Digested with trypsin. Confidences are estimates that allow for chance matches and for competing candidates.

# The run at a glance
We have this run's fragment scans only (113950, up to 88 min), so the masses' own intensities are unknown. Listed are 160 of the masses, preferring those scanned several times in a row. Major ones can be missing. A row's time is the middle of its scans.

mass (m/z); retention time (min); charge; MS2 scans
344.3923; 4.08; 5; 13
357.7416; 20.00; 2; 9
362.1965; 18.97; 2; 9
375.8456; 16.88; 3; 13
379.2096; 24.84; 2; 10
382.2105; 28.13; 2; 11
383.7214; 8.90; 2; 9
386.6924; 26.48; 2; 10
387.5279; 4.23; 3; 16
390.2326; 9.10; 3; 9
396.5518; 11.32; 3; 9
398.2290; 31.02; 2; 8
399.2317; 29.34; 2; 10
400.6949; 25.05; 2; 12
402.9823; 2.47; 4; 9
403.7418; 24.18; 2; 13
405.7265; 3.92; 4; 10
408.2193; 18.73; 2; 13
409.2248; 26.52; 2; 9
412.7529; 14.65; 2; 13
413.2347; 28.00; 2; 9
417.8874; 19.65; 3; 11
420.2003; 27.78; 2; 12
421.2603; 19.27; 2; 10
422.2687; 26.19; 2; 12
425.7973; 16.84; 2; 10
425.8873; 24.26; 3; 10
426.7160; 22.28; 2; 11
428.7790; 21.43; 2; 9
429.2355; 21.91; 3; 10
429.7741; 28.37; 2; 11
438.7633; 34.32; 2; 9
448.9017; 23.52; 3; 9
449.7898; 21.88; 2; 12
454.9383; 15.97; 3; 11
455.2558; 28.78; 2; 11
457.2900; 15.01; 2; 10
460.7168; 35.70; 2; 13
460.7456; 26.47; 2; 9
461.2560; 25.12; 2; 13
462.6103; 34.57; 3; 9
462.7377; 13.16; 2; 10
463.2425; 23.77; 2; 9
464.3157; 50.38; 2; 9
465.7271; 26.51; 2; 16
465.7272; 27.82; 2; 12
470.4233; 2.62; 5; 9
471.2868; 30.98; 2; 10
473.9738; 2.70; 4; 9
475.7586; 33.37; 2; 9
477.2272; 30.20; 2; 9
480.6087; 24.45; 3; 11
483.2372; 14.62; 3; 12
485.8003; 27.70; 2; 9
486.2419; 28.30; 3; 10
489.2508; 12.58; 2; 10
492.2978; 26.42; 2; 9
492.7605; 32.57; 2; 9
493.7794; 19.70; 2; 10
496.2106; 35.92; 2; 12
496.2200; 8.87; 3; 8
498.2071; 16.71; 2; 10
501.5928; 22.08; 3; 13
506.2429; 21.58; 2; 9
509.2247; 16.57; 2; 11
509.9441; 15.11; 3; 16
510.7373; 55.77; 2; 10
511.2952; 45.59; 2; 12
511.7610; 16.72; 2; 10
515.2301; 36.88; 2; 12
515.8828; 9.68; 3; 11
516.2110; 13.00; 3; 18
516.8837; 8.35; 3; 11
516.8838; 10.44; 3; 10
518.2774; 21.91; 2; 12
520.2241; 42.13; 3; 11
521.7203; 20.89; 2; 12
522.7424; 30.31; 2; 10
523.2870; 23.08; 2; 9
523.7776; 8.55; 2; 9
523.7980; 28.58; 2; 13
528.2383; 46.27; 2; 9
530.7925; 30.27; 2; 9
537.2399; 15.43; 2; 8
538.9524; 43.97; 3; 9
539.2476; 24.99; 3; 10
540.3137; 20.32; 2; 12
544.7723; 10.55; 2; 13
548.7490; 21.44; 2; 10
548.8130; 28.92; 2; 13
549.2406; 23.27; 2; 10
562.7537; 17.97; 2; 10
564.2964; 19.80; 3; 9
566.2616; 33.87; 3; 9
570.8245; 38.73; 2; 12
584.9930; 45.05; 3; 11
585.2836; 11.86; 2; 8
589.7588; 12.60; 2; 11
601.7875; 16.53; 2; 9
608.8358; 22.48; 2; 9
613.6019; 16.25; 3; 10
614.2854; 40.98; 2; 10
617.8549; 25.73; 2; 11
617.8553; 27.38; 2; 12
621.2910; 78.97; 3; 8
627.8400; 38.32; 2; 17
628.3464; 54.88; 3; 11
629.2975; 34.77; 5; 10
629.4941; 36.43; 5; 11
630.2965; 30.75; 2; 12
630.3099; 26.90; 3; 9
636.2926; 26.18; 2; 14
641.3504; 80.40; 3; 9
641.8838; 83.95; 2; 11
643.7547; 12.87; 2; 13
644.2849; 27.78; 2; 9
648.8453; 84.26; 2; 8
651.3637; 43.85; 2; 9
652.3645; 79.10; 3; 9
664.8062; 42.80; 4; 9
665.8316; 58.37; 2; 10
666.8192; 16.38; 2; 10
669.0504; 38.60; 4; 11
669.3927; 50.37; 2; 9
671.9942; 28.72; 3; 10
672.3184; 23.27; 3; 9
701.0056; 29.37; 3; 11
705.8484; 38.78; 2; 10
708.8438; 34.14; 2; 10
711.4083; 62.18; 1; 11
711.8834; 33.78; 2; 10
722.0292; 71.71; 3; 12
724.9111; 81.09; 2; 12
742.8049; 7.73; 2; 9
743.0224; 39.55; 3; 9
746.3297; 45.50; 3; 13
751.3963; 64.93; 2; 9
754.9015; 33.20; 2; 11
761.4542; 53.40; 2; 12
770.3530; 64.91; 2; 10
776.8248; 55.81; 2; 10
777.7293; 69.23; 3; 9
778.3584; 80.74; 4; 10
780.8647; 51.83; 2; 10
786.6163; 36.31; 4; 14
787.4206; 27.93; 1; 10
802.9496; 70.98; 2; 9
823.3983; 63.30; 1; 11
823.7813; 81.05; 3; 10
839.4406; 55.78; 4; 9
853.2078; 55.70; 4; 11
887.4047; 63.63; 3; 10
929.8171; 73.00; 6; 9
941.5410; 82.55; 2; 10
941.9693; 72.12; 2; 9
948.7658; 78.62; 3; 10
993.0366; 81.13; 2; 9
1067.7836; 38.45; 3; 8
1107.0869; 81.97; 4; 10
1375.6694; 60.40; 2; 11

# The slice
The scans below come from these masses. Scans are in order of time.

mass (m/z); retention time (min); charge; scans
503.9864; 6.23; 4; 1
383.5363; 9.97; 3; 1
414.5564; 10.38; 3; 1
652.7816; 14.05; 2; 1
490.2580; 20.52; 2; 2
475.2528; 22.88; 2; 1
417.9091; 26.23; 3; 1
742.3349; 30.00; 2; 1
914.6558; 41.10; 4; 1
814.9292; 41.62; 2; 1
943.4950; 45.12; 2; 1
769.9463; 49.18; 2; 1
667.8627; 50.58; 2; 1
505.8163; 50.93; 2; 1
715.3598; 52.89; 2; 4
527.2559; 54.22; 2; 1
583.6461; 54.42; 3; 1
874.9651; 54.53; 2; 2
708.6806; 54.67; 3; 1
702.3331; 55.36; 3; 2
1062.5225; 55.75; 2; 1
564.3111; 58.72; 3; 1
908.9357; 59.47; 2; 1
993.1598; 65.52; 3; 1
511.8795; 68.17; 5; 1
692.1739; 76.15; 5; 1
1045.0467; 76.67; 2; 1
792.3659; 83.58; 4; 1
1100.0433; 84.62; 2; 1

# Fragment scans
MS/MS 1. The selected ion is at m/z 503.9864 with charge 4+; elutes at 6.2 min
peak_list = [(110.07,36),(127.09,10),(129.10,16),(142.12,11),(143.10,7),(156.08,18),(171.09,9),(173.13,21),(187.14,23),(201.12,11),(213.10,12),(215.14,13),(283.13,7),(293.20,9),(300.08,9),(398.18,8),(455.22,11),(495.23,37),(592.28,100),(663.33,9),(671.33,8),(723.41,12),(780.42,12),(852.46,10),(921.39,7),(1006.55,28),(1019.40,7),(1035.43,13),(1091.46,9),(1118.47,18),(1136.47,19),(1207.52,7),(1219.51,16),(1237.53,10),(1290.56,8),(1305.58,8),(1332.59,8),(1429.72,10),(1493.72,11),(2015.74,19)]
Interpreted peaks: {"110.07": "imm(H)", "156.08": "y1", "187.14": "a2", "201.12": "TV internal", "213.10": "y2", "215.14": "b2", "398.18": "y4", "495.23": "y5", "592.28": "y6", "663.33": "y7", "1332.59": "b12-H2O"}
Shortlist:
1. LTVASHEEMHNTAPPGQGH: fairly confident, 90%

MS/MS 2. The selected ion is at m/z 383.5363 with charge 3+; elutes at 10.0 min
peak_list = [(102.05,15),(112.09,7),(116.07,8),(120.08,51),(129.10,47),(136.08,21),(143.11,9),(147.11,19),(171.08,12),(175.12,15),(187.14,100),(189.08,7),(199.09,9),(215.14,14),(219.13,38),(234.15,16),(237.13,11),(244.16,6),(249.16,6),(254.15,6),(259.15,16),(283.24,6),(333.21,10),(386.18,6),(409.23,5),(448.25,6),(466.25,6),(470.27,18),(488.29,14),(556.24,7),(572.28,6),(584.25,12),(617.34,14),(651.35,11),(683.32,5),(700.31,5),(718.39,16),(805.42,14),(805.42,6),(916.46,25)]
Interpreted peaks: {"120.08": "imm(F)", "147.11": "y1", "187.14": "a2", "215.14": "b2", "234.15": "y2", "237.13": "HV internal", "333.21": "y3", "386.18": "TFH internal", "470.27": "y4", "617.34": "y5", "718.39": "y6", "805.42": "y7", "916.46": "y8-H2O"}
Shortlist:
1. TIESTFHVSK: confident, 99%

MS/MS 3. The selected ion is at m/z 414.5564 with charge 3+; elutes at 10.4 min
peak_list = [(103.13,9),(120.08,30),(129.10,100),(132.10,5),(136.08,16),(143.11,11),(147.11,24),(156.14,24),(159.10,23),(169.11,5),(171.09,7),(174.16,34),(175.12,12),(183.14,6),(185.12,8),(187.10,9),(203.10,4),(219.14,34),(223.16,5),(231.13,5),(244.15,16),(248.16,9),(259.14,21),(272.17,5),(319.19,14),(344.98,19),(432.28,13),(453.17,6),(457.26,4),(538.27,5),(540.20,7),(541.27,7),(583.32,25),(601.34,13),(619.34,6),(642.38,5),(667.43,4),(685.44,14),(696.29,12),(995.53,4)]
Interpreted peaks: {"129.10": "y1-H2O", "231.13": "y2-NH3", "248.16": "y2", "319.19": "y3", "432.28": "y4", "453.17": "b4", "540.20": "b5", "696.29": "b7"}
Shortlist:
1. DAHESVGIIATK picked at isotope +1: fairly confident, 90%

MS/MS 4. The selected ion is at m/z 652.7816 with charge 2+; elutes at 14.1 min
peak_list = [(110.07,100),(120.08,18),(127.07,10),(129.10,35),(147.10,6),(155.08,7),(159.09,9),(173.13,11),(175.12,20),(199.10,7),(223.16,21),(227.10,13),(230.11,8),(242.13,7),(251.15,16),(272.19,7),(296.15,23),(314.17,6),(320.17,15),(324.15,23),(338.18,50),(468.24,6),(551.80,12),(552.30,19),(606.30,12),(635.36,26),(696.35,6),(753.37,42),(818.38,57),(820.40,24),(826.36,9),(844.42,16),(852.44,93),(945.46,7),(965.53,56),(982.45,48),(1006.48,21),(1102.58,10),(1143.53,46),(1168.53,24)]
Interpreted peaks: {"159.09": "imm(W)", "175.12": "y1", "606.30": "y5", "818.38": "y7"}
Shortlist:
1. DSGPEPDWSSAR picked at isotope +1: leaning, 65%
2. none of these: doubtful, 35%

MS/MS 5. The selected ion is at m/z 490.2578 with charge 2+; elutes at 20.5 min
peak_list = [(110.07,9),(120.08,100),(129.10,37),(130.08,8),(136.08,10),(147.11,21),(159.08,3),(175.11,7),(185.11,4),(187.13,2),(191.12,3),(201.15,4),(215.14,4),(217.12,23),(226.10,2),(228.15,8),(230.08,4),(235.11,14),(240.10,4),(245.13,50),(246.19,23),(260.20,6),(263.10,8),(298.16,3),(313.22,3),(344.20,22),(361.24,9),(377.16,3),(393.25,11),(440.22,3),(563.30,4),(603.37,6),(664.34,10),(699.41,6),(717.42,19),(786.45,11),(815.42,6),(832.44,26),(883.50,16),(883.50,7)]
Interpreted peaks: {"120.08": "imm(F)", "147.11": "y1", "215.14": "TL internal", "230.08": "DN internal", "235.11": "a2", "260.20": "y2", "263.10": "b2", "361.24": "y3", "603.37": "y5", "699.41": "y6-H2O", "717.42": "y6", "815.42": "y7-NH3", "832.44": "y7"}
Shortlist:
1. FDNLETLK: confident, 99%

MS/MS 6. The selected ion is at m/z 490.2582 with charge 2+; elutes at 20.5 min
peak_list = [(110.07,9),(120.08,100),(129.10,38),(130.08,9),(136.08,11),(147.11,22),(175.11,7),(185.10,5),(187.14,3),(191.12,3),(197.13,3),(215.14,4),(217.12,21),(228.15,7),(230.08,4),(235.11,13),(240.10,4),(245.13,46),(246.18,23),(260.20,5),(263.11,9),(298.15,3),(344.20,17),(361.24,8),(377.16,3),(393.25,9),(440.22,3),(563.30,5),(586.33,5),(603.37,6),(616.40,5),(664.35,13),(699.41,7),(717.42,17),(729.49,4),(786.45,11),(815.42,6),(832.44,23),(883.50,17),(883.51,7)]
Same precursor as scan 5 and at about the same time. Shared peaks include that scan's b2, y1, y2, y3, y5, y6 and y7.
Interpreted peaks: {"120.08": "imm(F)", "147.11": "y1", "197.13": "TL-H2O internal", "215.14": "TL internal", "235.11": "a2", "260.20": "y2", "263.11": "b2", "361.24": "y3", "586.33": "y5-NH3", "603.37": "y5", "699.41": "y6-H2O", "717.42": "y6", "815.42": "y7-NH3", "832.44": "y7"}
Shortlist:
1. FDNLETLK: confident, 99%

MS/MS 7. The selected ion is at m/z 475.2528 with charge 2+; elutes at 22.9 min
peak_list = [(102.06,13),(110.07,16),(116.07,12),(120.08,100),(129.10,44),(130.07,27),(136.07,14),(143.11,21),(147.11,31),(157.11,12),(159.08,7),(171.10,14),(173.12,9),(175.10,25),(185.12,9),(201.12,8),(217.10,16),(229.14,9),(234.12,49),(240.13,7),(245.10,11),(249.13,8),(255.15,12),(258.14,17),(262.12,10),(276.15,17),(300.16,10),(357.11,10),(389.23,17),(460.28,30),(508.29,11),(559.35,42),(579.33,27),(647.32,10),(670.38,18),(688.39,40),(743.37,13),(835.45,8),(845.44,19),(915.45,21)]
Interpreted peaks: {"102.06": "imm(E)", "120.08": "imm(F)", "147.11": "y1", "234.12": "a2", "245.10": "b2-NH3", "258.14": "y2-H2O", "262.12": "b2", "276.15": "y2", "300.16": "EVA internal", "389.23": "y3", "460.28": "y4", "559.35": "y5", "670.38": "y6-H2O", "688.39": "y6", "835.45": "y7"}
Shortlist:
1. NFEVALEK: confident, 99%

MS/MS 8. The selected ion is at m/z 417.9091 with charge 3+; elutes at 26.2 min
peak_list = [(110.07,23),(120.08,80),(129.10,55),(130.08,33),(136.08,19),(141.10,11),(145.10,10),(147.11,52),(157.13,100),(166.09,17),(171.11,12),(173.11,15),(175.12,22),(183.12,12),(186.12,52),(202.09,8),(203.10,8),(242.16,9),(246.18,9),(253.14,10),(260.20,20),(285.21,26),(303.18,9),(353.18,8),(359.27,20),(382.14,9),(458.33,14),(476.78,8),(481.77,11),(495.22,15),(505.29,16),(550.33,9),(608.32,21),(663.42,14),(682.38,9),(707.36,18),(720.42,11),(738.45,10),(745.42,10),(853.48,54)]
Interpreted peaks: {"110.07": "imm(H)", "147.11": "y1", "157.13": "a2", "246.18": "y2", "359.27": "y3", "382.14": "DEH internal", "476.78": "y8 2+", "495.22": "DEHL internal", "738.45": "y6", "853.48": "y7"}
Shortlist:
1. ALNVDEHLLVK picked at isotope +1: confident, 99%

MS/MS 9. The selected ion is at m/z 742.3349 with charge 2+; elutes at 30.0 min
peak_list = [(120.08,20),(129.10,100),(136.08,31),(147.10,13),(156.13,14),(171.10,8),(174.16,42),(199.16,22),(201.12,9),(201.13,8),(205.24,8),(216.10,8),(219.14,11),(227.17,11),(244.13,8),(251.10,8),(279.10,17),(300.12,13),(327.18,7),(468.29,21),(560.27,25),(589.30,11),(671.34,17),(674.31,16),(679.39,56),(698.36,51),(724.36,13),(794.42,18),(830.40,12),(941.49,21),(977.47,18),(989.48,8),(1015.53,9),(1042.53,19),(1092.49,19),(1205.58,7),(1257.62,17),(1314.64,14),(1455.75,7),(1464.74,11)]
Interpreted peaks: {"120.08": "imm(F)", "129.10": "y1-H2O", "136.08": "imm(Y)", "244.13": "y2-H2O", "251.10": "a2", "279.10": "b2", "560.27": "y5", "674.31": "y6", "830.40": "y7", "977.47": "y8", "1092.49": "y9", "1205.58": "y10"}
Shortlist:
1. YDLDFK[+27.9949]NPNSDK: fairly confident, 90%

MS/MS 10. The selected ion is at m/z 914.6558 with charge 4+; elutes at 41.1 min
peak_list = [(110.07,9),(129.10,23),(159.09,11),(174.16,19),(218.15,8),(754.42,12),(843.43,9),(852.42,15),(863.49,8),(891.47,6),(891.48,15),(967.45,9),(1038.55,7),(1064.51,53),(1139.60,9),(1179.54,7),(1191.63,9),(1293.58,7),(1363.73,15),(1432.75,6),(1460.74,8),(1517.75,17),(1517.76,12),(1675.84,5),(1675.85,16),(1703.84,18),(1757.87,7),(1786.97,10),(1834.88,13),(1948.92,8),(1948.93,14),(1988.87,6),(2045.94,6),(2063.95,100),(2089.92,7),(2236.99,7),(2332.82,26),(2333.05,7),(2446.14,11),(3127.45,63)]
Interpreted peaks: none made
Shortlist: no peptide assigned

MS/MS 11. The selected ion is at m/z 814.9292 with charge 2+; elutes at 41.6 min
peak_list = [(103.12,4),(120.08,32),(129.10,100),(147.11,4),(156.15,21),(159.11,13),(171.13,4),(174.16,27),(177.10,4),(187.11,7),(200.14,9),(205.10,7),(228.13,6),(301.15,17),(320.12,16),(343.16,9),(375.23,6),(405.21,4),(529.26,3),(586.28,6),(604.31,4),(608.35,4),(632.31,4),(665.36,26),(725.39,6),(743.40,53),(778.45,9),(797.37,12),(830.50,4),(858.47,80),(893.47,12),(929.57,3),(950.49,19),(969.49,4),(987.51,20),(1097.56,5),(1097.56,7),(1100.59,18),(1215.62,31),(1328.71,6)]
Interpreted peaks: {"187.11": "b2", "301.15": "b3", "343.16": "NID internal", "375.23": "y3", "529.26": "b5", "858.47": "y8", "969.49": "y9-H2O", "987.51": "y9", "1100.59": "y10", "1215.62": "y11", "1328.71": "y12"}
Shortlist:
1. SVNIDLEPGTIDTVR: confident, 99%

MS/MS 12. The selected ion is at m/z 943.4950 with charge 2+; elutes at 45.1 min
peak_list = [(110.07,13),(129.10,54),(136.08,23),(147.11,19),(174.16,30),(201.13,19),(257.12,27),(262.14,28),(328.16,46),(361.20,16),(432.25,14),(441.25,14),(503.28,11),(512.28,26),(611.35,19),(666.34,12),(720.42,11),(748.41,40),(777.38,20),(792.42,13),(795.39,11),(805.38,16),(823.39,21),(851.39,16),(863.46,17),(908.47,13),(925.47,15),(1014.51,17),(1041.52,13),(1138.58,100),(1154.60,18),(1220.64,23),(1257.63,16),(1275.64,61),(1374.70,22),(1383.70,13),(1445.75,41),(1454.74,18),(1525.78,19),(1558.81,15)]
Interpreted peaks: {"110.07": "imm(H)", "136.08": "imm(Y)", "147.11": "y1", "257.12": "b3", "262.14": "y2", "328.16": "b4", "361.20": "y3", "432.25": "y4", "441.25": "b5", "503.28": "y5", "512.28": "b6", "611.35": "b7", "666.34": "y6", "720.42": "a8", "748.41": "b8", "1041.52": "y9", "1138.58": "y10", "1220.64": "b12", "1257.63": "y11-H2O", "1275.64": "y11", "1374.70": "y12", "1383.70": "b13", "1445.75": "y13", "1454.74": "b14", "1525.78": "b15", "1558.81": "y14"}
Shortlist:
1. GAQAIAVHPDFLYAAVDK: confident, 99%

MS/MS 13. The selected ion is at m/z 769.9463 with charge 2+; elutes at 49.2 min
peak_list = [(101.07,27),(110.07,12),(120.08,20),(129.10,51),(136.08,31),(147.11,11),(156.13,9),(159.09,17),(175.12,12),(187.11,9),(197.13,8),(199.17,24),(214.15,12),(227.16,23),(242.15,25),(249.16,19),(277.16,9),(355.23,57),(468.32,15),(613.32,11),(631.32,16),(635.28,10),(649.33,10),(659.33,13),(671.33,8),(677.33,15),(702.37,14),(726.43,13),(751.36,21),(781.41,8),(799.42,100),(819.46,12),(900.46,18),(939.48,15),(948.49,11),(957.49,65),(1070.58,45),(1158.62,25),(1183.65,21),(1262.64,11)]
Interpreted peaks: {"101.07": "imm(Q)", "147.11": "y1", "355.23": "b3", "468.32": "b4", "702.37": "y6", "781.41": "y7-H2O", "799.42": "y7", "900.46": "y8", "939.48": "y9-H2O", "957.49": "y9", "1070.58": "y10", "1183.65": "y11"}
Shortlist:
1. ILQILGTPPEDTLK picked at isotope +1: confident, 99%

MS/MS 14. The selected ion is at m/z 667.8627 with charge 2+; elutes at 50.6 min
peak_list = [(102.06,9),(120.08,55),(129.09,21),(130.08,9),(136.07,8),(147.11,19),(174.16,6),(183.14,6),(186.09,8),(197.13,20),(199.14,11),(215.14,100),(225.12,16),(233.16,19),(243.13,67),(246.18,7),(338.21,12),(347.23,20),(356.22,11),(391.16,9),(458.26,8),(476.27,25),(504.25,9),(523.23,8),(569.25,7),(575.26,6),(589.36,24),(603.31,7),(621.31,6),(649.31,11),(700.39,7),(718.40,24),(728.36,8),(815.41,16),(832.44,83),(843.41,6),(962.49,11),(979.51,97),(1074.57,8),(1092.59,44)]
Interpreted peaks: {"102.06": "a1", "120.08": "imm(F)", "215.14": "a2", "225.12": "b2-H2O", "243.13": "b2", "246.18": "y2", "338.21": "b3-H2O", "347.23": "y3", "356.22": "b3", "391.16": "FNE internal", "458.26": "y4-H2O", "476.27": "y4", "504.25": "LFNE internal", "589.36": "y5", "700.39": "y6-H2O", "718.40": "y6", "728.36": "b6-H2O", "815.41": "y7-NH3", "832.44": "y7", "962.49": "y8-NH3", "979.51": "y8", "1092.59": "y9"}
Shortlist:
1. ELLFNEIETVK: confident, 99%

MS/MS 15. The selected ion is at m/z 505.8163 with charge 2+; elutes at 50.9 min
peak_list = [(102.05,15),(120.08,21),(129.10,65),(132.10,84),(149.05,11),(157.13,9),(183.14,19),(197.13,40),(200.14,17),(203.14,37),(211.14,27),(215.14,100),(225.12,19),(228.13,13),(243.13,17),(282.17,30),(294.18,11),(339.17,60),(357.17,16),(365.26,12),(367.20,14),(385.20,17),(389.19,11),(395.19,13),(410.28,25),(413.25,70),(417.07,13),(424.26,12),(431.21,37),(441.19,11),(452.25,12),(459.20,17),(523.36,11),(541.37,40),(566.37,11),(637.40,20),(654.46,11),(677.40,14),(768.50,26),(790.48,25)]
Interpreted peaks: {"102.05": "a1", "132.10": "y1", "200.14": "LN-CO internal", "203.14": "y2", "215.14": "a2", "225.12": "b2-H2O", "228.13": "LN internal", "243.13": "b2", "339.17": "b3-H2O", "357.17": "b3", "410.28": "KPLA internal", "452.25": "b4-H2O", "541.37": "y5", "654.46": "y6", "677.40": "b6-H2O", "768.50": "y7", "790.48": "b7-H2O"}
Shortlist:
1. ELNLKPLAL: confident, 99%

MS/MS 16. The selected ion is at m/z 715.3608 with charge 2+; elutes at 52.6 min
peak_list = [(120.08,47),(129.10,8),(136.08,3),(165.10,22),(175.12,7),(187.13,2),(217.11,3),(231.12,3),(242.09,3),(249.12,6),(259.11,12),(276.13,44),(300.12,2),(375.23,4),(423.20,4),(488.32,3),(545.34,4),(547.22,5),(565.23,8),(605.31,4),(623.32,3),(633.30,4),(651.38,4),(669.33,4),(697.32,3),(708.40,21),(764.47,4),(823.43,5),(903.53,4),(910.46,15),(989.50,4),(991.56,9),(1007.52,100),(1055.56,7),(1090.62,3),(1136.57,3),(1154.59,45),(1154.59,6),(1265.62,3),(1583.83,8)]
Interpreted peaks: {"120.08": "imm(F)", "136.08": "imm(Y)", "175.12": "y1", "259.11": "b2-NH3", "276.13": "b2", "300.12": "PSD internal", "375.23": "y3", "423.20": "b3", "488.32": "y4", "545.34": "y5", "708.40": "y6", "823.43": "y7", "910.46": "y8", "989.50": "y9-H2O", "1007.52": "y9", "1136.57": "y10-H2O", "1154.59": "y10", "1265.62": "y11-NH3"}
Shortlist:
1. FQFPSDYGISLR: confident, 99%

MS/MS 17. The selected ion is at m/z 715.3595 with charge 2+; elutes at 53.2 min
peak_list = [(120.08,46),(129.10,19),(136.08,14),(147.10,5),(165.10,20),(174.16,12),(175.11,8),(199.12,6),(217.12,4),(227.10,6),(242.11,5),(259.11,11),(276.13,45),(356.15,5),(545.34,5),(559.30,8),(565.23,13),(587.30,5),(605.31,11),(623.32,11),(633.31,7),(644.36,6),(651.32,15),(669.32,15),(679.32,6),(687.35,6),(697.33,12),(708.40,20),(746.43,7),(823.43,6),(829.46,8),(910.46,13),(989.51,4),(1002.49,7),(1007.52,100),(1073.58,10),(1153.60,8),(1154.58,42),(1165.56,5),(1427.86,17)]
The same precursor as scan 16. Recurring here: scan 16's b2, y5, y6, y7, y8, y9 and y10.
Interpreted peaks: {"120.08": "imm(F)", "136.08": "imm(Y)", "259.11": "b2-NH3", "276.13": "b2", "545.34": "y5", "633.31": "y11-NH3 2+", "708.40": "y6", "823.43": "y7", "910.46": "y8", "989.51": "y9-H2O", "1007.52": "y9", "1154.58": "y10"}
Shortlist:
1. FQFPSDYGISLR: confident, 99%

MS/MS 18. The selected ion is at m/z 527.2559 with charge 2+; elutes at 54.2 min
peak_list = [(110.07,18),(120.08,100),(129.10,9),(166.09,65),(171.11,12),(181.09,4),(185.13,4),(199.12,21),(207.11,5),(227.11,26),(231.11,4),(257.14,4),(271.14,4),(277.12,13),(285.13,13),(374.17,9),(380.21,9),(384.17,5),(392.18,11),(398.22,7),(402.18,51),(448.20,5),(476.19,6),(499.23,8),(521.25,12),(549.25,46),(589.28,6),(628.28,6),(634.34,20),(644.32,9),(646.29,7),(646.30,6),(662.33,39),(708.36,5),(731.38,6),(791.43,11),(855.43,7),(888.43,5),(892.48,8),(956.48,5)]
Interpreted peaks: {"110.07": "imm(H)", "120.08": "imm(F)", "166.09": "y1", "257.14": "HF-CO internal", "277.12": "y2-H2O", "285.13": "HF internal", "374.17": "y3-H2O", "384.17": "b3-H2O", "392.18": "y3", "398.22": "HFL internal", "402.18": "b3", "448.20": "YHF internal", "521.25": "a4", "549.25": "b4", "634.34": "a5", "644.32": "b5-H2O", "662.33": "b5", "888.43": "b7"}
Shortlist:
1. TYHFLPEF: fairly confident, 95%

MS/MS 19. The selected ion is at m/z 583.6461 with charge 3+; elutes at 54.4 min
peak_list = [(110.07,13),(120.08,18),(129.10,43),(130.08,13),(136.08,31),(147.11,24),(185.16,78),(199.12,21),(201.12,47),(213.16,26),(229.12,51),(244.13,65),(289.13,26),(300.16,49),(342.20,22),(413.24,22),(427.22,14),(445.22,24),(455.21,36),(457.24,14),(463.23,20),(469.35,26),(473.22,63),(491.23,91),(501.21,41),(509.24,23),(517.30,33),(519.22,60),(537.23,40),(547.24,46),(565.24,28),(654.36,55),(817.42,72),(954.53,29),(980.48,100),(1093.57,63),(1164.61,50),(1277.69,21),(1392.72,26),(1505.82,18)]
Interpreted peaks: {"110.07": "imm(H)", "129.10": "y1-H2O", "136.08": "imm(Y)", "244.13": "b3", "300.16": "DLA internal", "342.20": "LDL internal", "413.24": "LDLA internal", "517.30": "y5", "654.36": "y6", "817.42": "y7", "980.48": "y8", "1093.57": "y9", "1164.61": "y10", "1277.69": "y11", "1392.72": "y12", "1505.82": "y13"}
Shortlist:
1. SGVLDLALYYHGLAEK: confident, 99%

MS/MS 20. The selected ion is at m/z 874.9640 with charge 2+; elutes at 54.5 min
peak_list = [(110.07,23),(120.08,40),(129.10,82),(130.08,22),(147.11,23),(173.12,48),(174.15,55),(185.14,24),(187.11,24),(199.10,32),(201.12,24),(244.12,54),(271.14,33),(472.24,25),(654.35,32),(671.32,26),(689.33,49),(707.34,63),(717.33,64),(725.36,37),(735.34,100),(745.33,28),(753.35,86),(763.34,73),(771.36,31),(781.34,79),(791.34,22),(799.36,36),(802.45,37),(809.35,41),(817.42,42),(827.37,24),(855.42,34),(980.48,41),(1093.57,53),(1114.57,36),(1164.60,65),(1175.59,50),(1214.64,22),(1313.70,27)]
Same neutral mass as scan 19, at another charge and at about the same time. Recurring here: scan 19's y6, y7, y8, y9 and y10.
Interpreted peaks: {"110.07": "imm(H)", "129.10": "y1-H2O", "147.11": "y1", "472.24": "b5", "654.35": "y6", "817.42": "y7", "980.48": "y8", "1093.57": "y9", "1164.60": "y10"}
Shortlist:
1. SGVLDLALYYHGLAEK: confident, 99%

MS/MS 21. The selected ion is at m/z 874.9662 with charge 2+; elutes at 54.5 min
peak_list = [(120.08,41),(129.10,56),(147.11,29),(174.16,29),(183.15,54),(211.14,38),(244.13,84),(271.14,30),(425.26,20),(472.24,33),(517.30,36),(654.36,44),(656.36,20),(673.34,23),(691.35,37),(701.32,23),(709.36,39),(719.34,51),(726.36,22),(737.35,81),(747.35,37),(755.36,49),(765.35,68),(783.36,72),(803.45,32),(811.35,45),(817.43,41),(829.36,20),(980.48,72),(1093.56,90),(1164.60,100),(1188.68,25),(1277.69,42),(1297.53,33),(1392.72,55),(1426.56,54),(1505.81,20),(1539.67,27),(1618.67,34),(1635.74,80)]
The same neutral mass as scan 19, at another charge and at about the same time. Recurring here: that scan's y6, y7, y8, y9, y10, y11, y12 and y13.
Interpreted peaks: {"129.10": "y1-H2O", "244.13": "b3", "472.24": "b5", "517.30": "y5", "654.36": "y6", "656.36": "b7", "817.43": "y7", "980.48": "y8", "1093.56": "y9", "1164.60": "y10", "1277.69": "y11", "1392.72": "y12", "1505.81": "y13"}
Shortlist:
1. SGVLDLALYYHGLAEK: confident, 99%

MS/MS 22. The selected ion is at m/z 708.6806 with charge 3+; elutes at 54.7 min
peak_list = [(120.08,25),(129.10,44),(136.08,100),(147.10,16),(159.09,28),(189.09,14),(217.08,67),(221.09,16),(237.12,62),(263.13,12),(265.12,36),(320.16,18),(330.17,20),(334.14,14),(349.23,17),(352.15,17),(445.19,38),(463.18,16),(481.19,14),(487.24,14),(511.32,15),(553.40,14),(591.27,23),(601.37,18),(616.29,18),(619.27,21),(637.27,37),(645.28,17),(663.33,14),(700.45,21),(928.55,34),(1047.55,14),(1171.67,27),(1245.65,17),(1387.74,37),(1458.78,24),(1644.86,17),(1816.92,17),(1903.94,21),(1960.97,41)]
Interpreted peaks: {"136.08": "imm(Y)", "159.09": "imm(W)", "221.09": "b2", "601.37": "y5", "700.45": "y6", "928.55": "y8", "1171.67": "y10", "1387.74": "y12", "1458.78": "y13", "1644.86": "y14", "1816.92": "y16", "1903.94": "y17", "1960.97": "y18"}
Shortlist:
1. YGSGDWASEN[+0.9840]KDIVEALIR: confident, 98%

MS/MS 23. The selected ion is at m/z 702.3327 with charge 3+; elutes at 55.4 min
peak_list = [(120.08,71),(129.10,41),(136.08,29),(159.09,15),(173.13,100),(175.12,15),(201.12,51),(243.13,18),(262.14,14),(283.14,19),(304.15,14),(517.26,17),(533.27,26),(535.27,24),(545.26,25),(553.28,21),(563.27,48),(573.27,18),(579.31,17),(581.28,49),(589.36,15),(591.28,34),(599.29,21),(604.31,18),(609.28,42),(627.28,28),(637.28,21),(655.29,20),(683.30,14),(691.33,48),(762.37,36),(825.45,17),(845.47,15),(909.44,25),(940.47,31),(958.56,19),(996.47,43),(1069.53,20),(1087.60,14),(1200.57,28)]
Interpreted peaks: {"120.08": "imm(F)", "136.08": "imm(Y)", "175.12": "y1", "283.14": "a2", "533.27": "y5", "604.31": "y6", "691.33": "y7", "762.37": "y8", "909.44": "y9", "996.47": "y10"}
Shortlist:
1. FYDAELEQLSFASAAEASR: fairly confident, 90%

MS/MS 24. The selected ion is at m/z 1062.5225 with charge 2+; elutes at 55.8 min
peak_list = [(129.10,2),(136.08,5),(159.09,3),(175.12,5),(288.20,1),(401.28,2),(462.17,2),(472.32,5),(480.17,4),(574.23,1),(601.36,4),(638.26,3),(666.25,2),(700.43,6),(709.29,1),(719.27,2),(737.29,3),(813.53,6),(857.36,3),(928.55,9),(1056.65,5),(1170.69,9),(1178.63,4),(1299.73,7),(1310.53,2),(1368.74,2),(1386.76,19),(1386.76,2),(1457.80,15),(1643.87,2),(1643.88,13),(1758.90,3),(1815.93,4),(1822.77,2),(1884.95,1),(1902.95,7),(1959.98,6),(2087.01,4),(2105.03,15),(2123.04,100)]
Interpreted peaks: {"136.08": "imm(Y)", "159.09": "imm(W)", "175.12": "y1", "288.20": "y2", "462.17": "b5-H2O", "472.32": "y4", "480.17": "b5", "601.36": "y5", "638.26": "a6", "666.25": "b6", "700.43": "y6", "709.29": "a7", "719.27": "b7-H2O", "737.29": "b7", "813.53": "y7", "928.55": "y8", "1056.65": "y9", "1170.69": "y10", "1299.73": "y11", "1310.53": "b12", "1368.74": "y12-H2O", "1386.76": "y12", "1457.80": "y13", "1643.88": "y14", "1758.90": "y15", "1815.93": "y16", "1884.95": "y17-H2O", "1902.95": "y17", "1959.98": "y18", "2123.04": "precursor"}
Shortlist:
1. YGSGDWASENKDIVEALIR picked at isotope +1: confident, 99%

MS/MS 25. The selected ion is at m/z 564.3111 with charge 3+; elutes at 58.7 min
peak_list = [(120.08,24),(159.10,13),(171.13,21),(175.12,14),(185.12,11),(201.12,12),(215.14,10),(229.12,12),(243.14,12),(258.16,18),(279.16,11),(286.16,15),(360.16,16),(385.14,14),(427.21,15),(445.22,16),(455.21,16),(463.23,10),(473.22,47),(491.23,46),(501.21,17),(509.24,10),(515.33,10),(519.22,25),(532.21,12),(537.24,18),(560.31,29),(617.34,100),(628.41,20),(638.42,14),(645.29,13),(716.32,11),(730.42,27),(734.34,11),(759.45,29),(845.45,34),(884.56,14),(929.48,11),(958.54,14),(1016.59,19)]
Interpreted peaks: none made
Shortlist: no peptide assigned

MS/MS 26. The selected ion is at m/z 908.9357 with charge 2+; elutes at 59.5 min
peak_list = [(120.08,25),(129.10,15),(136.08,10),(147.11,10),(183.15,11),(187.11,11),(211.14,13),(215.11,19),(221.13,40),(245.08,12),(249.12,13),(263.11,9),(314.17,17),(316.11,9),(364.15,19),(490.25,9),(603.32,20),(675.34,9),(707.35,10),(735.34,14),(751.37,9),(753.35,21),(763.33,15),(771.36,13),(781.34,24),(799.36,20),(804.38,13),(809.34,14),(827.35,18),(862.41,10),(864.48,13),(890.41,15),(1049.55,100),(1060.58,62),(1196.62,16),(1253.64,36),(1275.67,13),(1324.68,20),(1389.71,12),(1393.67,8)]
Interpreted peaks: {"120.08": "imm(F)", "129.10": "y1-H2O", "136.08": "imm(Y)", "221.13": "a2", "249.12": "b2", "316.11": "DEA internal", "364.15": "b3", "490.25": "y4", "675.34": "PSYVLD internal", "1049.55": "y9", "1196.62": "y10", "1253.64": "y11", "1324.68": "y12"}
Shortlist:
1. TFDEAGFPSYVLDEVK: fairly confident, 90%

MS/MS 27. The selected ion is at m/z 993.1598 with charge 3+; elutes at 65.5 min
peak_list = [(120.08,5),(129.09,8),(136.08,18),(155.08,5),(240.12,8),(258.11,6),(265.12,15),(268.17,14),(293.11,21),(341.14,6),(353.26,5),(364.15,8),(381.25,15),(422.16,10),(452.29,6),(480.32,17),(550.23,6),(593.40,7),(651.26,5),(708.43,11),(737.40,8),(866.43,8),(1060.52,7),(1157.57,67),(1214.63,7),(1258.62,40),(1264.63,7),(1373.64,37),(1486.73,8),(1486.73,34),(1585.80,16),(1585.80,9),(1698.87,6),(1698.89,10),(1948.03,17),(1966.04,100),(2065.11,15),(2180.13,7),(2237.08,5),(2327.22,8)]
Interpreted peaks: {"120.08": "imm(F)", "136.08": "imm(Y)", "155.08": "PG internal", "258.11": "EQ internal", "265.12": "a2", "268.17": "PGL internal", "293.11": "b2", "364.15": "TFD internal", "381.25": "PGLL internal", "422.16": "b3", "480.32": "PGLLV internal", "593.40": "PGLLVI internal", "651.26": "b5", "737.40": "y6", "866.43": "y7", "1060.52": "y9", "1157.57": "y10", "1214.63": "y22 2+", "1258.62": "y11", "1373.64": "y12", "1486.73": "y13", "1585.80": "y14", "1698.89": "y15", "1948.03": "y18-H2O", "1966.04": "y18", "2065.11": "y19", "2180.13": "y20", "2327.22": "y21"}
Shortlist:
1. YEEQTFDVPGLLVIDTPGHESFTNLR: confident, 99%

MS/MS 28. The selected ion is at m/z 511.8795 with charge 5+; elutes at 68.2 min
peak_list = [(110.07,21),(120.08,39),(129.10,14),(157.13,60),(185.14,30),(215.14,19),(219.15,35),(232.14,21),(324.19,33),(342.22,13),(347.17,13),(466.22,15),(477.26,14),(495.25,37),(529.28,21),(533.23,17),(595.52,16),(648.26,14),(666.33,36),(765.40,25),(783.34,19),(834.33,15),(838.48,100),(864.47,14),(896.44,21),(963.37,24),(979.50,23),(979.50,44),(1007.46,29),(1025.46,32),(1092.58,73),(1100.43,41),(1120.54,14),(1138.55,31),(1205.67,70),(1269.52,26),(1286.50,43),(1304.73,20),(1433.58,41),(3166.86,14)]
Interpreted peaks: {"110.07": "imm(H)", "129.10": "y1-H2O", "215.14": "a2", "529.28": "y5", "666.33": "y6", "765.40": "y7", "864.47": "y8", "979.50": "y9", "1007.46": "b10-H2O", "1025.46": "b10", "1092.58": "y10", "1120.54": "b11-H2O", "1138.55": "b11", "1205.67": "y11", "1304.73": "y12"}
Shortlist:
1. ELIDTAHGMGILVLLDVVHSHASK: fairly confident, 90%

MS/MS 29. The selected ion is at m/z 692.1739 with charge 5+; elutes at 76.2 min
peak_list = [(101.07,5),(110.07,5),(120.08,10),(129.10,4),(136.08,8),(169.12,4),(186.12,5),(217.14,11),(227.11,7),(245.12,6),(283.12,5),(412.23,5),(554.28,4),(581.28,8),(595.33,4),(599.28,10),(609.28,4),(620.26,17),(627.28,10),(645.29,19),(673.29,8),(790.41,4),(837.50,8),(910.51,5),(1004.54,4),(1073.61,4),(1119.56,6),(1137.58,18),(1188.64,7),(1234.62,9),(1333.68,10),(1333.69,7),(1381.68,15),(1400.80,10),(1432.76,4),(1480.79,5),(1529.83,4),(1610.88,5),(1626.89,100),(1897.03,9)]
Interpreted peaks: {"101.07": "imm(Q)", "110.07": "imm(H)", "129.10": "y1-H2O", "217.14": "a2", "412.23": "y3", "554.28": "PEIVD internal", "837.50": "y7", "1004.54": "y18-NH3 2+", "1073.61": "y9", "1119.56": "b10-H2O", "1137.58": "b10", "1188.64": "y10", "1234.62": "b11", "1333.69": "b12", "1400.80": "y12", "1432.76": "b13", "1529.83": "y13", "1626.89": "y14", "1897.03": "y17"}
Shortlist:
1. MLAQLIEHNSPVVQGNVPEIVDHVIQALHQK: fairly confident, 90%

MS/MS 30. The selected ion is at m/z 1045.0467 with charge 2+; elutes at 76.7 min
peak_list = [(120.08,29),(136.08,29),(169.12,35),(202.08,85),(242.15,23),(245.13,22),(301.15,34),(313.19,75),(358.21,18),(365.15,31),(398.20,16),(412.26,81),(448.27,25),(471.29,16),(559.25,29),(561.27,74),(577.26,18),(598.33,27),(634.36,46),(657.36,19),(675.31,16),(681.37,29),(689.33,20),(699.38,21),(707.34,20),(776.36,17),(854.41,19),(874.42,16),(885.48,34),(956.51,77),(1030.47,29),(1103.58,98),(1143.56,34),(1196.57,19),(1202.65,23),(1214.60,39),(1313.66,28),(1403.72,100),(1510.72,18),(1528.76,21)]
Interpreted peaks: none made
Shortlist: no confident match

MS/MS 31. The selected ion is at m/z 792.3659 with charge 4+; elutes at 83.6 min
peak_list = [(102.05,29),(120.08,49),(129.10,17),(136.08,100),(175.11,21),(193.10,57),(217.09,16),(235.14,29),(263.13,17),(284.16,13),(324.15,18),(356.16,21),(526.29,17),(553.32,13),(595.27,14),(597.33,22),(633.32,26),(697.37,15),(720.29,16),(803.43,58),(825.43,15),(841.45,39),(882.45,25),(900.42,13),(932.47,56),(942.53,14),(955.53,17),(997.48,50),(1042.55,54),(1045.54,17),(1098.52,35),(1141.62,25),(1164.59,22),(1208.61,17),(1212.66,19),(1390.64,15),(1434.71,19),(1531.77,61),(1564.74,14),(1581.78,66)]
Interpreted peaks: {"102.05": "imm(E)", "120.08": "imm(F)", "136.08": "imm(Y)", "955.53": "y9", "1042.55": "y10", "1141.62": "y11", "1212.66": "y12"}
Shortlist:
1. YVLNDFESEESDEYSFAVSSLEALASHK: tentative, 60%
2. none of these: tentative, 40%

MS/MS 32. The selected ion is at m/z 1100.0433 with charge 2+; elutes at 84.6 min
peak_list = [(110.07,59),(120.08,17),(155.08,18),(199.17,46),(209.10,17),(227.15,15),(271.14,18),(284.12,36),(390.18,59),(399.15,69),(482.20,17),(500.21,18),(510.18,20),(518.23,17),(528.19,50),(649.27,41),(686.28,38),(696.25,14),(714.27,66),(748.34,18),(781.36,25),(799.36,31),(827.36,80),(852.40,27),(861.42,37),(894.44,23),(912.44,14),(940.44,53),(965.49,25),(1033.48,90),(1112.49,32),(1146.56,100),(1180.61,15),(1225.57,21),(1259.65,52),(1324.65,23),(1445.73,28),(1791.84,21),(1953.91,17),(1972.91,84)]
Interpreted peaks: {"110.07": "imm(H)", "155.08": "PG internal", "209.10": "HA internal", "284.12": "PGE internal", "390.18": "y3", "399.15": "PGED internal", "518.23": "y4", "528.19": "PGEDE internal", "649.27": "y5", "714.27": "PGEDEW internal", "748.34": "y6", "861.42": "y7", "912.44": "a8", "940.44": "b8", "1033.48": "y9", "1146.56": "y10", "1259.65": "y11", "1445.73": "y12", "1972.91": "y17"}
Shortlist:
1. LIPGEDEWILGDLVMQHAY: confident, 99%

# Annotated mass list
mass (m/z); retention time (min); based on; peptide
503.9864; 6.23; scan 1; LTVASHEEMHNTAPPGQGH
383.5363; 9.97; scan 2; TIESTFHVSK
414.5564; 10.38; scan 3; DAHESVGIIATK picked at isotope +1
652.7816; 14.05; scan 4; DSGPEPDWSSAR picked at isotope +1 (uncertain)
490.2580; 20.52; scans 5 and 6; FDNLETLK
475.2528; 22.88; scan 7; NFEVALEK
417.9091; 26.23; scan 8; ALNVDEHLLVK picked at isotope +1
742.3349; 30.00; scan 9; YDLDFK[+27.9949]NPNSDK
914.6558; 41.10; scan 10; unassigned
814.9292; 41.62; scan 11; SVNIDLEPGTIDTVR
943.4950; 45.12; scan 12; GAQAIAVHPDFLYAAVDK
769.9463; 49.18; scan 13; ILQILGTPPEDTLK picked at isotope +1
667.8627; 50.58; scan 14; ELLFNEIETVK
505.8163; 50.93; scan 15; ELNLKPLAL
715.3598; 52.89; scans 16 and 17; FQFPSDYGISLR
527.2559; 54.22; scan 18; TYHFLPEF
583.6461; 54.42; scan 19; SGVLDLALYYHGLAEK
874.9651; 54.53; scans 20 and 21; SGVLDLALYYHGLAEK
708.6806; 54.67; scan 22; YGSGDWASEN[+0.9840]KDIVEALIR
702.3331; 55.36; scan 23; FYDAELEQLSFASAAEASR
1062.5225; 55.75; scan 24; YGSGDWASENKDIVEALIR picked at isotope +1
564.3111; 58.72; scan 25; unassigned
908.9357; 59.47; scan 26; TFDEAGFPSYVLDEVK
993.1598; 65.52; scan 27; YEEQTFDVPGLLVIDTPGHESFTNLR
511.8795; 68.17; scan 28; ELIDTAHGMGILVLLDVVHSHASK
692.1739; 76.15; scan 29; MLAQLIEHNSPVVQGNVPEIVDHVIQALHQK
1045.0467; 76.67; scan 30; unassigned
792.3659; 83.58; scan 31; YVLNDFESEESDEYSFAVSSLEALASHK (uncertain)
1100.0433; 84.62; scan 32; LIPGEDEWILGDLVMQHAY